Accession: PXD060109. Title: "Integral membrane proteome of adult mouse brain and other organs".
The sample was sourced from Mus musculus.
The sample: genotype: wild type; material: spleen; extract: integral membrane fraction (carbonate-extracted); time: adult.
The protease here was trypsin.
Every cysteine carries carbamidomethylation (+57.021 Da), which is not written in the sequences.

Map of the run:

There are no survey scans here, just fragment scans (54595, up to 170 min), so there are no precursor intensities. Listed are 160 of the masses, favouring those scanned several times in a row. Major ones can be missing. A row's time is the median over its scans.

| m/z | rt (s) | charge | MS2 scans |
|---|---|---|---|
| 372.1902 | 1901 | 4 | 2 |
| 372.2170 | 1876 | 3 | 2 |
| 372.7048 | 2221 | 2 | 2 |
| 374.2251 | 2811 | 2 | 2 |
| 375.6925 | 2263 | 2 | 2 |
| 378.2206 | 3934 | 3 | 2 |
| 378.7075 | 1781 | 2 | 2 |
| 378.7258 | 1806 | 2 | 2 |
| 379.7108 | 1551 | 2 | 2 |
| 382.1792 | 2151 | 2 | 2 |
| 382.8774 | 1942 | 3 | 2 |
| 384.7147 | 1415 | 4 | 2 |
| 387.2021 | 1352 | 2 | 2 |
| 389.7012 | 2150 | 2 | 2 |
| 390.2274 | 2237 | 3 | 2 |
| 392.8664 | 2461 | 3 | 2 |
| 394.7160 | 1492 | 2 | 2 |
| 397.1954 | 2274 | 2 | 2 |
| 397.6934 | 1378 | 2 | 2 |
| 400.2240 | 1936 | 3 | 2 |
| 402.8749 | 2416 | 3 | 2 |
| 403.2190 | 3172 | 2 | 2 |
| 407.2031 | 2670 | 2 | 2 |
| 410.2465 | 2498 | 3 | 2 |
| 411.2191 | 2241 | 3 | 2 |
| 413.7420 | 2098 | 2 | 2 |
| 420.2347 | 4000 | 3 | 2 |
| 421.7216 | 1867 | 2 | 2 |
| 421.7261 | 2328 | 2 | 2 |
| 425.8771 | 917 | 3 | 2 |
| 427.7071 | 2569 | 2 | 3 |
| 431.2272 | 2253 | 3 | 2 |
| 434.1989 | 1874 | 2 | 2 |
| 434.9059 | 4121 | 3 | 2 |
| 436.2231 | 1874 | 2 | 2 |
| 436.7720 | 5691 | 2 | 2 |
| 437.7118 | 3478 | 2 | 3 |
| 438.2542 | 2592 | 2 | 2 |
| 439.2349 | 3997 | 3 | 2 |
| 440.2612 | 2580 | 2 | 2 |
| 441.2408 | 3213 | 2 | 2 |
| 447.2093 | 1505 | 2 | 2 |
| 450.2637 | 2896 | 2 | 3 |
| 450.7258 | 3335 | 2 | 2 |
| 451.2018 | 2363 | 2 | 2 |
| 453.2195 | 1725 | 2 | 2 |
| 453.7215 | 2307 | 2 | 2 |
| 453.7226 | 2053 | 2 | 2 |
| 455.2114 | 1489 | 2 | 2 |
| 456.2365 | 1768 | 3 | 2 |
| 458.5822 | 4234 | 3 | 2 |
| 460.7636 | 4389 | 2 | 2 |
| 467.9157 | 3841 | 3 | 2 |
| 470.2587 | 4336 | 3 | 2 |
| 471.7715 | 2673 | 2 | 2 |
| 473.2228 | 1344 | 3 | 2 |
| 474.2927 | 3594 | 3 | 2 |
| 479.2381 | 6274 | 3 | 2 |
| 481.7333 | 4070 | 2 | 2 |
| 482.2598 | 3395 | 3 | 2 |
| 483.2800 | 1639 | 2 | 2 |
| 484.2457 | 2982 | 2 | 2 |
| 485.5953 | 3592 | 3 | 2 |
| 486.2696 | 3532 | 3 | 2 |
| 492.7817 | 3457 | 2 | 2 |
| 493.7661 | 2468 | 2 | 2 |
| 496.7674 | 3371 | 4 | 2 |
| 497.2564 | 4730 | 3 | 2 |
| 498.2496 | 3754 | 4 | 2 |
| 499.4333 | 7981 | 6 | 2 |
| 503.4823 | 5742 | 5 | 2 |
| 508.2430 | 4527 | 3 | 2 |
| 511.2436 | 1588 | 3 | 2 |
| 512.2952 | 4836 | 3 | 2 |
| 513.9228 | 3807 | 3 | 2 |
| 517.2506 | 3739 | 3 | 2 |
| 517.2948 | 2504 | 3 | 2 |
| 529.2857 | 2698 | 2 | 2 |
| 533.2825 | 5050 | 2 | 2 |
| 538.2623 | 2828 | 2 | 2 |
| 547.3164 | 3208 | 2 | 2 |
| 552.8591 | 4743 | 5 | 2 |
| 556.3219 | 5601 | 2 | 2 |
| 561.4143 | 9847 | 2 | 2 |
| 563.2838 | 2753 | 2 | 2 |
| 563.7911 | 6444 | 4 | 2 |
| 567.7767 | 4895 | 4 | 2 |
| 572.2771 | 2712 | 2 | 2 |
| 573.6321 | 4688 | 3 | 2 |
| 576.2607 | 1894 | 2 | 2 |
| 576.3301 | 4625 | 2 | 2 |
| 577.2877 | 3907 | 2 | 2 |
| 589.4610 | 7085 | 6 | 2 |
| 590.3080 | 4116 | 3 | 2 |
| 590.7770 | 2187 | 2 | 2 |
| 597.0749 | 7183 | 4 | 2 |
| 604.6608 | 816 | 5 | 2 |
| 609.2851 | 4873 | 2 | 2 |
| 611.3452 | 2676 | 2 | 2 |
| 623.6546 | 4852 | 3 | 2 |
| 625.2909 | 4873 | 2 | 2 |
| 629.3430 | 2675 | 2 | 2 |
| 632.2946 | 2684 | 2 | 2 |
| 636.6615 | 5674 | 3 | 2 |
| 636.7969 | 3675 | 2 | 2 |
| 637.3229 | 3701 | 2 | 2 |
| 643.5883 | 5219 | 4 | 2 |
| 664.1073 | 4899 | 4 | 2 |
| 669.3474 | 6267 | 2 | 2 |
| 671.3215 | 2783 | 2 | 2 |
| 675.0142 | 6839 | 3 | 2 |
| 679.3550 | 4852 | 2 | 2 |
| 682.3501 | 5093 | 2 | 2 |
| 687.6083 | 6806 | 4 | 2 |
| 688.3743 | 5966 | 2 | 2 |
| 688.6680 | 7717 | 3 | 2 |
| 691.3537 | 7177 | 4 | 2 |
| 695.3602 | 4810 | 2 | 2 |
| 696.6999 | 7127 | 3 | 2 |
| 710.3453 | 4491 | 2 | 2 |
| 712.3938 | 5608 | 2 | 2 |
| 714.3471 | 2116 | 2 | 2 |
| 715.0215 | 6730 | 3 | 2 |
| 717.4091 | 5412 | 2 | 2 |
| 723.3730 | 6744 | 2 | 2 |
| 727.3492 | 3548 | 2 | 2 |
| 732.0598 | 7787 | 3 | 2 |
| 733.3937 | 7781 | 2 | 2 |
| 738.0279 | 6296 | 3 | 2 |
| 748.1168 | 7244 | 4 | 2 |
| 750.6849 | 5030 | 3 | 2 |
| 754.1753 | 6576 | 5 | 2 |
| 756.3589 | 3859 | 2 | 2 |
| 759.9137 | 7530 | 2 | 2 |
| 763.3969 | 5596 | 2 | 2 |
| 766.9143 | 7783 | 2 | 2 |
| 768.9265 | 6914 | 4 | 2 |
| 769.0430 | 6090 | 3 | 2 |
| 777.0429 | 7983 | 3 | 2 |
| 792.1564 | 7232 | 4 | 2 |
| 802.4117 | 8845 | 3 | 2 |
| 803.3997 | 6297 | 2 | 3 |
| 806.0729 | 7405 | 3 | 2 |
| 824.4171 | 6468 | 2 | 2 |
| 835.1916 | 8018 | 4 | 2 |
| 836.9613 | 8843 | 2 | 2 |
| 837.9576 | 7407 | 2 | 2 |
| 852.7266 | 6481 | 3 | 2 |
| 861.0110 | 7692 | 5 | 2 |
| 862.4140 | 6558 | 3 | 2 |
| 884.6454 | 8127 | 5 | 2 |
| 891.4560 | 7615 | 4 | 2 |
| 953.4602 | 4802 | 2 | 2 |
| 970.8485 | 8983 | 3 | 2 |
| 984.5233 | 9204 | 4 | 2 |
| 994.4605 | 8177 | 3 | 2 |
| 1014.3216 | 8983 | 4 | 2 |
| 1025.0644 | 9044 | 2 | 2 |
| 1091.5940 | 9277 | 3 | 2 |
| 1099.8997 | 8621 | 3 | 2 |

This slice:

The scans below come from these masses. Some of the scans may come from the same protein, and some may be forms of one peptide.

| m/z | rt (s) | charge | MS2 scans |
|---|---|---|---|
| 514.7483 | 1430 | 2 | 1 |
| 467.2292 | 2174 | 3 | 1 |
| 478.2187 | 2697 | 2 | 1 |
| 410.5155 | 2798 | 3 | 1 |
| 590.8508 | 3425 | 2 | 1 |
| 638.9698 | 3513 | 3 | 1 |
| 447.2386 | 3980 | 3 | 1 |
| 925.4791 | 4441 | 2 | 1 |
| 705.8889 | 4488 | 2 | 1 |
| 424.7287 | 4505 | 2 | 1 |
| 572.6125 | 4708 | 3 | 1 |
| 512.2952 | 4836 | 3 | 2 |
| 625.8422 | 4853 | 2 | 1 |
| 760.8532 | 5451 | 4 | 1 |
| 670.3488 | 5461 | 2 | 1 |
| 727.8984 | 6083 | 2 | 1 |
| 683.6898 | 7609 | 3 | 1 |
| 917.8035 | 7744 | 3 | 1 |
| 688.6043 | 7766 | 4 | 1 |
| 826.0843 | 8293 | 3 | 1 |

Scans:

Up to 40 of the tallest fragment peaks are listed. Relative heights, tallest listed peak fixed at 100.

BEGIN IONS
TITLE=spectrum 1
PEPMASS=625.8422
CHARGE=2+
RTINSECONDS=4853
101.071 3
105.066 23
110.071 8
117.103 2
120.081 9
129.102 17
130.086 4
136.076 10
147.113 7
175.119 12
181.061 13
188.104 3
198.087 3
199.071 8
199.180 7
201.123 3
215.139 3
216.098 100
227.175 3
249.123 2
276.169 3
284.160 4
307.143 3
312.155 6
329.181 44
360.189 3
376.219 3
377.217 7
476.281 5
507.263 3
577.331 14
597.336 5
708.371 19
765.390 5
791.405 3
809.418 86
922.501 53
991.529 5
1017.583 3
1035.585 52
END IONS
Call: SQLITMTVTTR
Confidence: 0.99
Alternatives: none
Explained peaks:
216.098	b2
809.418	y7
922.501	y8
1035.585	y9
329.181	b3
708.371	y6
577.331	y5
175.119	y1
199.071	b2-NH3
199.180	int. LI-CO
377.217	y3
312.155	b3-NH3
476.281	y4
791.405	y7-H2O
227.175	int. LI
101.071	immonium Q
188.104	a2
201.123	int. TV
360.189	y3-NH3
198.087	b2-H2O
215.139	int. IT
276.169	y2
1017.583	y9-H2O

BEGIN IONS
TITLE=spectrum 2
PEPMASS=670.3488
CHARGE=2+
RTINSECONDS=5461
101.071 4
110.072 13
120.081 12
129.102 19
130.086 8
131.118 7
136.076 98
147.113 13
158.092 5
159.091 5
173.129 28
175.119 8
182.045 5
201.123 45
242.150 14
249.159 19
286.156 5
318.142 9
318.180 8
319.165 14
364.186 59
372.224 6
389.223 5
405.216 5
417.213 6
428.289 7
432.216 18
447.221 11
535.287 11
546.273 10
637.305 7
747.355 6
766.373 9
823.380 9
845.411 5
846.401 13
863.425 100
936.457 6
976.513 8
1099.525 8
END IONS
Call: SLYIPGYVENGK
Confidence: 0.99
Alternatives: none
Explained peaks:
863.425	y8
136.076	immonium Y
364.186	b3
201.123	b2
173.129	a2
129.102	y1-H2O
432.216	y8^2
846.401	y8-NH3
147.113	y1
447.221	y4
318.142	int. PGY
766.373	y7
130.086	y1-NH3
976.513	y9
318.180	y3
417.213	int. PGYV
845.411	y8-H2O
Another precursor seems to contribute: LQYLWTTCQK (2+), giving b2 242.150, b3 405.216, y6 823.380, y7 936.457, y8 1099.525

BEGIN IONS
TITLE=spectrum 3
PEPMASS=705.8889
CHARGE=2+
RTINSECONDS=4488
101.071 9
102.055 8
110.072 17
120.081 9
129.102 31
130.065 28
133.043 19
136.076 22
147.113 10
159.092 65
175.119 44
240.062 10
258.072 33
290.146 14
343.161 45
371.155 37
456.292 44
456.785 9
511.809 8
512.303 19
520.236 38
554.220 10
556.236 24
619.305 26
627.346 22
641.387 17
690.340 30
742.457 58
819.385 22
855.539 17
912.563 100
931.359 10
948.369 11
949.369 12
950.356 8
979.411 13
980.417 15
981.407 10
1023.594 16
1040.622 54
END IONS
Call: unknown
Some peaks fit a peptide that may have been co-isolated: ASEEHSGSYWCEAVTEDR (3+), giving y1 175.119, y2 290.146, y4 520.236, b5 554.220, y5 619.305, y6 690.340, y7 819.385, b9 948.369, y8 979.411

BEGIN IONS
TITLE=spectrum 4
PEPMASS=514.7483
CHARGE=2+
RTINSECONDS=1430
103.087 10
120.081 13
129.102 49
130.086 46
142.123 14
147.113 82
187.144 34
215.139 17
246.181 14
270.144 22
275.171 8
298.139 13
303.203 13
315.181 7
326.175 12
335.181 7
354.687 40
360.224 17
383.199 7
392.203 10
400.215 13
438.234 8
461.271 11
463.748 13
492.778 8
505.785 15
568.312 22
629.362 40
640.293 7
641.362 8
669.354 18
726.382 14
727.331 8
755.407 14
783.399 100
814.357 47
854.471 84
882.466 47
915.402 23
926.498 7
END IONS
Call: ITSSSDYQK
Confidence: 0.99
Alternatives: none
Explained peaks:
147.113	y1
129.102	y1-H2O
814.357	y7
130.086	y1-NH3
187.144	a2
915.402	y8
215.139	b2
727.331	y6
438.234	y3
275.171	y2
640.293	y5

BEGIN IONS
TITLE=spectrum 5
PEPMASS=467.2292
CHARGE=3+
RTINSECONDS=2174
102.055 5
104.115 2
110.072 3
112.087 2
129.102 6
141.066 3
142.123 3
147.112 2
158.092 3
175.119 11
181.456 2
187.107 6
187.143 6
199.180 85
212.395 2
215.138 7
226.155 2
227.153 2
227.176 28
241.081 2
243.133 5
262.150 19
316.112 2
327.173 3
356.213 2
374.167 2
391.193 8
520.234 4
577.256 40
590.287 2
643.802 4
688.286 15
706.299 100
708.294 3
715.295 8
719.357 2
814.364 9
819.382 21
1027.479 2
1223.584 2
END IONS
Call: ITGTNVVHNCER
Confidence: 0.90
Alternatives: none
Explained peaks:
175.119	y1
814.364	y6
715.295	y5
215.138	b2
187.143	a2
102.055	immonium E
643.802	y11^2
110.072	immonium H
158.092	y1-NH3
1027.479	y8
112.087	immonium R-NH3

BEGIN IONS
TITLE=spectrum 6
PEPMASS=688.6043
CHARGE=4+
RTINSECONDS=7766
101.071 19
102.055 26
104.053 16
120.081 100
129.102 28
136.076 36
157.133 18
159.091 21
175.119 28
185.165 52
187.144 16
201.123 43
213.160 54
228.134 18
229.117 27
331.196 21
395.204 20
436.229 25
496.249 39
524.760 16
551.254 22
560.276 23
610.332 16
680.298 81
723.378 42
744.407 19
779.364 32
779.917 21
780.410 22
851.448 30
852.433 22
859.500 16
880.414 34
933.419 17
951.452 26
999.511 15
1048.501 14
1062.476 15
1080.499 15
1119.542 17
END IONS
Call: IVLNPPRPDVQEEAIEATVEDFNR
Confidence: 0.90
Alternatives: none
Explained peaks:
120.081	immonium F
680.298	y5
213.160	b2
185.165	a2
201.123	int. TV
880.414	y7
779.364	y6
175.119	y1
229.117	int. VE
102.055	immonium E
951.452	y8
436.229	y3
551.254	y4
779.917	b14^2
101.071	immonium Q
228.134	int. LN
1080.499	y9
1062.476	y9-H2O

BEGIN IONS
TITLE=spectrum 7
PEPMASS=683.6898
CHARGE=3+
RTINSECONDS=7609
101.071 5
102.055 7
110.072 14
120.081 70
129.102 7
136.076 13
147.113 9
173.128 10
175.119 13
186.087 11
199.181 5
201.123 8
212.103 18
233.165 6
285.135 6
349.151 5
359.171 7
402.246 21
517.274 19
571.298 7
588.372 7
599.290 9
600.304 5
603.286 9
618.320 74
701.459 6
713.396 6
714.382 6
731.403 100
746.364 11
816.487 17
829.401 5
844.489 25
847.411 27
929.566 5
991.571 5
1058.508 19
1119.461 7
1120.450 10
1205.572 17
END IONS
Call: GQYIHFTPNFLLTDNLR
Confidence: 0.99
Alternatives: none
Explained peaks:
731.403	y6
618.320	y5
120.081	immonium F
847.411	b7
844.489	y7
402.246	y3
1058.508	b9
517.274	y4
212.103	int. PN
1205.572	b10
110.072	immonium H
175.119	y1
136.076	immonium Y
186.087	b2
746.364	b6
603.286	b10^2
599.290	b5
571.298	a5
359.171	int. PNF
713.396	y6-H2O
285.135	int. HF
714.382	y6-NH3
829.401	b7-H2O
349.151	b3
101.071	immonium Q

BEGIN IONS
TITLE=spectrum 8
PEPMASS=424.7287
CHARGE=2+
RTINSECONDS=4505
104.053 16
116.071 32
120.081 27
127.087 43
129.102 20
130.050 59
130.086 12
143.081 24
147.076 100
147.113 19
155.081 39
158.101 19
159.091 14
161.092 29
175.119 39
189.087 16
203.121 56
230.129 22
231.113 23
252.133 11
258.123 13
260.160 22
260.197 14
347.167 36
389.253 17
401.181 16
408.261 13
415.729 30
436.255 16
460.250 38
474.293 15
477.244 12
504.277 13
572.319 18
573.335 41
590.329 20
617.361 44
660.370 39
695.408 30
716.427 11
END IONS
Call: STWDVIK
Confidence: 0.95
Alternatives: none
Explained peaks:
660.370	y5
347.167	a3
161.092	a2
129.102	y1-H2O
147.113	y1
401.181	int. WDV
189.087	b2
474.293	y4
260.197	y2
159.091	immonium W
130.086	y1-NH3
Another precursor seems to contribute: GPPPAGLLQ (2+), giving y1 147.076, b2 155.081, b3 252.133, y2 260.160, b6 477.244, b7 590.329, y7 695.408

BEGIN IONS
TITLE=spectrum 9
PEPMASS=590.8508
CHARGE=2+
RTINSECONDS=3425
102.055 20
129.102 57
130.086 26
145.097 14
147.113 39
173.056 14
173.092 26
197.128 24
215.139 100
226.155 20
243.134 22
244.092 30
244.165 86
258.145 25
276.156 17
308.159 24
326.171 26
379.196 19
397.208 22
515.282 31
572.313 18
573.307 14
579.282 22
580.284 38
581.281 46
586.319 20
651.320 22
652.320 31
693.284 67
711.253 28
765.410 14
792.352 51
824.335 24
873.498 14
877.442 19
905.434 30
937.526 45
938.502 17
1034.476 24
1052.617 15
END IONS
Call: KPEIILQDPK
Confidence: 0.90
Alternatives: none
Explained peaks:
244.165	y2
129.102	y1-H2O
937.526	b8
147.113	y1
130.086	y1-NH3
102.055	immonium E
226.155	b2

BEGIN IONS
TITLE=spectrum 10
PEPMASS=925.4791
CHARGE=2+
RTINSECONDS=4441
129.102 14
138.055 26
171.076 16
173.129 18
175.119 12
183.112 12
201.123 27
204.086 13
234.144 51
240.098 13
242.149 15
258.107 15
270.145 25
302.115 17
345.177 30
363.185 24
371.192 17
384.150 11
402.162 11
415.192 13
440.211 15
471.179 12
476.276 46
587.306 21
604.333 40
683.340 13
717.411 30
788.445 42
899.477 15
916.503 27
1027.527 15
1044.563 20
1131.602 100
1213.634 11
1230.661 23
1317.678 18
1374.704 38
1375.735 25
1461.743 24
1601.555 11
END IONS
Call: ISSTSGSVSQQALQLESK
Confidence: 0.99
Alternatives: none
Explained peaks:
1131.602	y10
234.144	y2
476.276	y4
788.445	y7
604.333	y5
1374.704	b14
345.177	y3-H2O
717.411	y6
201.123	b2
916.503	y8
270.145	b3-H2O
363.185	y3
1461.743	y14
1230.661	y11
587.306	y5-NH3
1044.563	y9
173.129	a2
1317.678	y12
371.192	b4-H2O
1027.527	y9-NH3
242.149	int. LQ
899.477	y8-NH3
129.102	y1-H2O
415.192	int. SQQA
183.112	b2-H2O
1213.634	y11-NH3

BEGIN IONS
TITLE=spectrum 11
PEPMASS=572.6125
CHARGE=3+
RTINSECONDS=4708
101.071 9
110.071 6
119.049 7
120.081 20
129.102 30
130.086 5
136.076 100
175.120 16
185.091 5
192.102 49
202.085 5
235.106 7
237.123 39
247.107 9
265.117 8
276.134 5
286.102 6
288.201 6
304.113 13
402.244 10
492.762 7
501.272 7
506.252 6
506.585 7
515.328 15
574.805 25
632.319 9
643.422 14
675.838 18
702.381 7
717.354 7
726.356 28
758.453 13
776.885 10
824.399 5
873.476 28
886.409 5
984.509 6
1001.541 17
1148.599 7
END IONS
Call: YTTSDFQDDKLNIR
Confidence: 0.99
Alternatives: none
Explained peaks:
136.076	immonium Y
237.123	a2
726.356	y12^2
873.476	y7
574.805	y9^2
120.081	immonium F
675.838	y11^2
1001.541	y8
175.120	y1
515.328	y4
643.422	y5
304.113	int. TSD
758.453	y6
402.244	y3
776.885	y13^2
632.319	y10^2
247.107	b2-H2O
101.071	immonium Q
265.117	b2
1148.599	y9
501.272	y8^2
492.762	y8-NH3^2
717.354	y12-H2O^2
984.509	y8-NH3
286.102	int. TSD-H2O
288.201	y2
276.134	int. FQ

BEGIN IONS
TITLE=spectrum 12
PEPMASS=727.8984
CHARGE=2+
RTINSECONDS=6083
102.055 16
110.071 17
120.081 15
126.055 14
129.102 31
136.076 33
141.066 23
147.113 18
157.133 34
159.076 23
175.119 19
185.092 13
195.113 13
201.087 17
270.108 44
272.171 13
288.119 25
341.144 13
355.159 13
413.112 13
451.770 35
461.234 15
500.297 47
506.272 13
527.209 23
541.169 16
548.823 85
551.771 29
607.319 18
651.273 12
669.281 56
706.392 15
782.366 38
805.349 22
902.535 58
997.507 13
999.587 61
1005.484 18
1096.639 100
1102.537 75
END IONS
Call: GTEAPPPPTFSLLK
Confidence: 0.90
Alternatives: none
Explained peaks:
1096.639	y10
548.823	y10^2
999.587	y9
902.535	y8
500.297	y9^2
270.108	b3-H2O
451.770	y8^2
129.102	y1-H2O
288.119	b3
159.076	b2
141.066	b2-H2O
147.113	y1
201.087	int. EA
102.055	immonium E
120.081	immonium F
341.144	b4-H2O
195.113	int. PP
Another precursor seems to contribute: AIPGEAGDAAILPSLSQEGQEK (3+), giving y4 461.234, b9 782.366, y9 1005.484, y10 1102.537

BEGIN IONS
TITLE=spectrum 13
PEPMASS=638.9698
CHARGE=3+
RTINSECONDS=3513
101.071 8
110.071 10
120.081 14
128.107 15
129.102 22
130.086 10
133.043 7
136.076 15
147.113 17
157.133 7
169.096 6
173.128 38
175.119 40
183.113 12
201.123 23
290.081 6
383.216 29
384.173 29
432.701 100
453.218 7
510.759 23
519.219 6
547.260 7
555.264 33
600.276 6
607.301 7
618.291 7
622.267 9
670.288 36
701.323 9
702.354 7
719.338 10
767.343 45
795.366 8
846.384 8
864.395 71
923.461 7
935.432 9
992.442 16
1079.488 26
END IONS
Call: VTSGGSFTVSGAPPDGDHAR
Confidence: 0.99
Alternatives: none
Explained peaks:
432.701	y8^2
864.395	y8
767.343	y7
175.119	y1
173.128	a2
670.288	y6
555.264	y5
383.216	y3
384.173	y7^2
1079.488	y11
201.123	b2
992.442	y10
120.081	immonium F
183.113	b2-H2O
719.338	b8-H2O
110.071	immonium H
935.432	y9
846.384	y8-H2O
618.291	b7-H2O
169.096	int. AP

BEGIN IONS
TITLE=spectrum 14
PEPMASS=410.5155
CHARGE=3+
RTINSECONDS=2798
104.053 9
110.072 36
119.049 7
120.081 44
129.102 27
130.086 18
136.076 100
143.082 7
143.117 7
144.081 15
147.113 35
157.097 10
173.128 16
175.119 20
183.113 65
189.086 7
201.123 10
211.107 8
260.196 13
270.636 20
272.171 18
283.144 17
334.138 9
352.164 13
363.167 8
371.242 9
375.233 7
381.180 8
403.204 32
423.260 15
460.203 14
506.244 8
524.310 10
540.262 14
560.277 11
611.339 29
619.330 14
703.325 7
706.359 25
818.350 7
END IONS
Call: YFTDYHGNGR
Confidence: 0.99
Alternatives: none
Explained peaks:
136.076	immonium Y
120.081	immonium F
110.072	immonium H
403.204	y4
270.636	y5^2
175.119	y1
283.144	a2
460.203	y8^2
540.262	y5
352.164	y6^2
703.325	y6
818.350	y7

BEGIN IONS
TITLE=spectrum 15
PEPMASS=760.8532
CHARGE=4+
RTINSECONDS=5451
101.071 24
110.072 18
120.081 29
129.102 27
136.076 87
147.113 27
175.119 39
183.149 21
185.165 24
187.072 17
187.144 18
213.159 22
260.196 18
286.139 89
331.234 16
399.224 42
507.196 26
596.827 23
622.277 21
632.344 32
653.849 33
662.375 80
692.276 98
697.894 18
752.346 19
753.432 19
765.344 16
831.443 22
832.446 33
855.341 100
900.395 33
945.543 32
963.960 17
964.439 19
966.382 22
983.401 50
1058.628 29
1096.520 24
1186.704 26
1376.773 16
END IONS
Call: ADVIVADPHLQHGDDPYTLQYGQCGDR
Confidence: 0.90
Alternatives: none
Explained peaks:
855.341	y7
692.276	y6
286.139	b3
136.076	immonium Y
983.401	y8
399.224	b4
175.119	y1
507.196	y4
101.071	immonium Q
185.165	int. VI-CO
213.159	int. VI
966.382	y8-NH3
964.439	b18-NH3^2
110.072	immonium H
963.960	b18-H2O^2
187.072	b2

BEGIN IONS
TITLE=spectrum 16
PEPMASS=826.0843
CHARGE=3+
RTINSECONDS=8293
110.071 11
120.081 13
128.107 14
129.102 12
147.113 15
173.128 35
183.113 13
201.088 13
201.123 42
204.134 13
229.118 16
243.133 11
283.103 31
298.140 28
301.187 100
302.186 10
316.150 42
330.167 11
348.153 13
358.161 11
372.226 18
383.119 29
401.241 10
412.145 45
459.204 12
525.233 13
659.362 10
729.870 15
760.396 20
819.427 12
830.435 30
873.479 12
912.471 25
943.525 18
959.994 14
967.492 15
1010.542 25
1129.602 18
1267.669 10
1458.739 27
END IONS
Call: VTDLEAEFIGDYIHLTWTAPGK
Confidence: 0.99
Alternatives: none
Explained peaks:
301.187	y3
201.123	b2
316.150	b3
173.128	a2
298.140	b3-H2O
1458.739	y13
1010.542	y9
760.396	y7
372.226	y4
229.118	int. DL
147.113	y1
729.870	y13^2
959.994	y17^2
204.134	y2
201.088	int. EA
348.153	int. AEF
183.113	b2-H2O
120.081	immonium F
873.479	y8
129.102	y1-H2O
358.161	int. DLE
330.167	int. TDL
110.071	immonium H
243.133	int. LE

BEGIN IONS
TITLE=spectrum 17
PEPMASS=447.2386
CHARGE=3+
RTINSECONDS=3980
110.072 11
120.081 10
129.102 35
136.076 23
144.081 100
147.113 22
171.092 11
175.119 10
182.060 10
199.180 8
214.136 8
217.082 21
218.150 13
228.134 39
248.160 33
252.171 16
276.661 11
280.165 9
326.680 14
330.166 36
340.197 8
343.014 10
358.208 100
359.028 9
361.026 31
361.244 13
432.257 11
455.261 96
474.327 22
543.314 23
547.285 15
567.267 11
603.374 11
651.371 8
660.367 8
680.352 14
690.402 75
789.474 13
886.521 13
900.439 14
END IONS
Call: unidentified

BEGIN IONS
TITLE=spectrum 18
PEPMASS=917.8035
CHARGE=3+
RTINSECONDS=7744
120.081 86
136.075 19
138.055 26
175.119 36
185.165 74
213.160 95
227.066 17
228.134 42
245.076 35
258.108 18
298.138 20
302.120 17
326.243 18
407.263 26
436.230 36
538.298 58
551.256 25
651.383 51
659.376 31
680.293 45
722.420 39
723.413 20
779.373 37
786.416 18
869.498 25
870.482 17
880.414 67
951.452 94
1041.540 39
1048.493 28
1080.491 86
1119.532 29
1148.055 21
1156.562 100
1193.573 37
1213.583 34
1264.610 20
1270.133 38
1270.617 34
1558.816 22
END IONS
Same neutral mass as scan 6, in a different charge state and at about the same time. Shared peaks include scan 6's y1, y3, y4, y5, y6, y7, y8 and y9.
Call: IVLNPPRPDVQEEAIEATVEDFNR
Confidence: 0.99
Alternatives: none
Explained peaks:
1156.562	y20^2
213.160	b2
951.452	y8
1080.491	y9
120.081	immonium F
185.165	a2
880.414	y7
680.293	y5
228.134	int. LN
1270.133	y22^2
779.373	y6
1193.573	y10
175.119	y1
436.230	y3
245.076	int. ED
1213.583	y21^2
551.256	y4
1558.816	b14
1148.055	y20-NH3^2
1264.610	y11
326.243	b3
258.108	int. QE
227.066	int. ED-H2O

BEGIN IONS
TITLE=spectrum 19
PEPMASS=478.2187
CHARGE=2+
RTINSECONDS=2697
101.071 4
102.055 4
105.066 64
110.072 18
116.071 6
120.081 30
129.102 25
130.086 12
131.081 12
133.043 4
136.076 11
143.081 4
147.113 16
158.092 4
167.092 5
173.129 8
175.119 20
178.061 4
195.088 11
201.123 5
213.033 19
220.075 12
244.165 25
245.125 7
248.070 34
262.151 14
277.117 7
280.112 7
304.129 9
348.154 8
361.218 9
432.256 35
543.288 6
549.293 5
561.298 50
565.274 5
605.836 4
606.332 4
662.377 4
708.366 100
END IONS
Call: SCFEAVSR
Confidence: 0.99
Alternatives: none
Explained peaks:
708.366	y6
561.298	y5
432.256	y4
248.070	b2
120.081	immonium F
175.119	y1
262.151	y2
220.075	a2
361.218	y3
348.154	int. FEA
245.125	y2-NH3
277.117	int. FE
543.288	y5-H2O
133.043	immonium C(cam)
102.055	immonium E
158.092	y1-NH3

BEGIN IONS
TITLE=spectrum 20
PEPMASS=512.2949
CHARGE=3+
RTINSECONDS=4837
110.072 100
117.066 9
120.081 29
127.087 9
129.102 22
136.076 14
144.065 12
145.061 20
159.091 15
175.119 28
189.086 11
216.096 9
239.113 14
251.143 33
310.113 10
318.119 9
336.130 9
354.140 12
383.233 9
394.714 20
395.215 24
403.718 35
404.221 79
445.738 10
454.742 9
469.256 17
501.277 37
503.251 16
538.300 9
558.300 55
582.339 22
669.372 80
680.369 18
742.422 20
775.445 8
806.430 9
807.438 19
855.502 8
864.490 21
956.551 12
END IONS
Call: SGAIIHTIALGPSAAR
Confidence: 0.99
Alternatives: none
Explained peaks:
110.072	immonium H
404.221	y4
558.300	y6
501.277	y5
251.143	y5^2
175.119	y1
864.490	b9
742.422	y8
145.061	b2
680.369	b7
239.113	int. HT
956.551	y10
216.096	b3
117.066	a2
538.300	y11-H2O^2
775.445	b8-H2O
855.502	y9
Another precursor seems to contribute: DTHSLFFR (2+), giving b3 354.140, y3 469.256, y4 582.339, y5 669.372, y6 806.430

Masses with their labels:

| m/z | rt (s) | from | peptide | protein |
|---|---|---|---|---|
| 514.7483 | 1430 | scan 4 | ITSSSDYQK | Clca3a1 |
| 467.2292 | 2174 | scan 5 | ITGTNVVHNCER | Clca3a1 |
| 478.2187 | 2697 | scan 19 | SCFEAVSR | Clca3a1 |
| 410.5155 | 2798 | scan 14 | YFTDYHGNGR | Clca3a1 |
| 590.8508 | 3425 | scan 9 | KPEIILQDPK | Clca3a1 |
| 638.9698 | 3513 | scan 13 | VTSGGSFTVSGAPPDGDHAR | Clca3a1 |
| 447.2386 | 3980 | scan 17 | unknown | - |
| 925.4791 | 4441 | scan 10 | ISSTSGSVSQQALQLESK | Clca3a1 |
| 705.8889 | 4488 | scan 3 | unknown | - |
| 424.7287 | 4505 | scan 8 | STWDVIK | Clca3a1 |
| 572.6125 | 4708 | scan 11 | YTTSDFQDDKLNIR | Clca3a1 |
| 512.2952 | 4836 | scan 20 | SGAIIHTIALGPSAAR | Clca3a1 |
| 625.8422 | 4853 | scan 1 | SQLITMTVTTR | Clca3a1 |
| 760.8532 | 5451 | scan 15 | ADVIVADPHLQHGDDPYTLQYGQCGDR | Clca3a1 |
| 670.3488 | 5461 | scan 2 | SLYIPGYVENGK | Clca3a1 |
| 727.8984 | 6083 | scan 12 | GTEAPPPPTFSLLK | Clca3a1 |
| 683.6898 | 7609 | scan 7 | GQYIHFTPNFLLTDNLR | Clca3a1 |
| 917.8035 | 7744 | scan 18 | IVLNPPRPDVQEEAIEATVEDFNR | Clca3a1 |
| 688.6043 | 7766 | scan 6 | IVLNPPRPDVQEEAIEATVEDFNR | Clca3a1 |
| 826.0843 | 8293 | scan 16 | VTDLEAEFIGDYIHLTWTAPGK | Clca3a1 |

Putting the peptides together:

- Scans 1, 2, 4, 5, 6, 7, 8, 9, 10, 11, 12, 13, 14, 15, 16, 18, 19 and 20: 17 peptides of Calcium-activated chloride channel regulator 3A-1 (Clca3a1, Q9QX15). These scans cover residues 101-144, 191-202, 271-277, 290-303, 364-372, 423-446, 476-493, 527-536, 540-553, 577-587, 666-675, 699-754 and 761-782 of its 902 residues.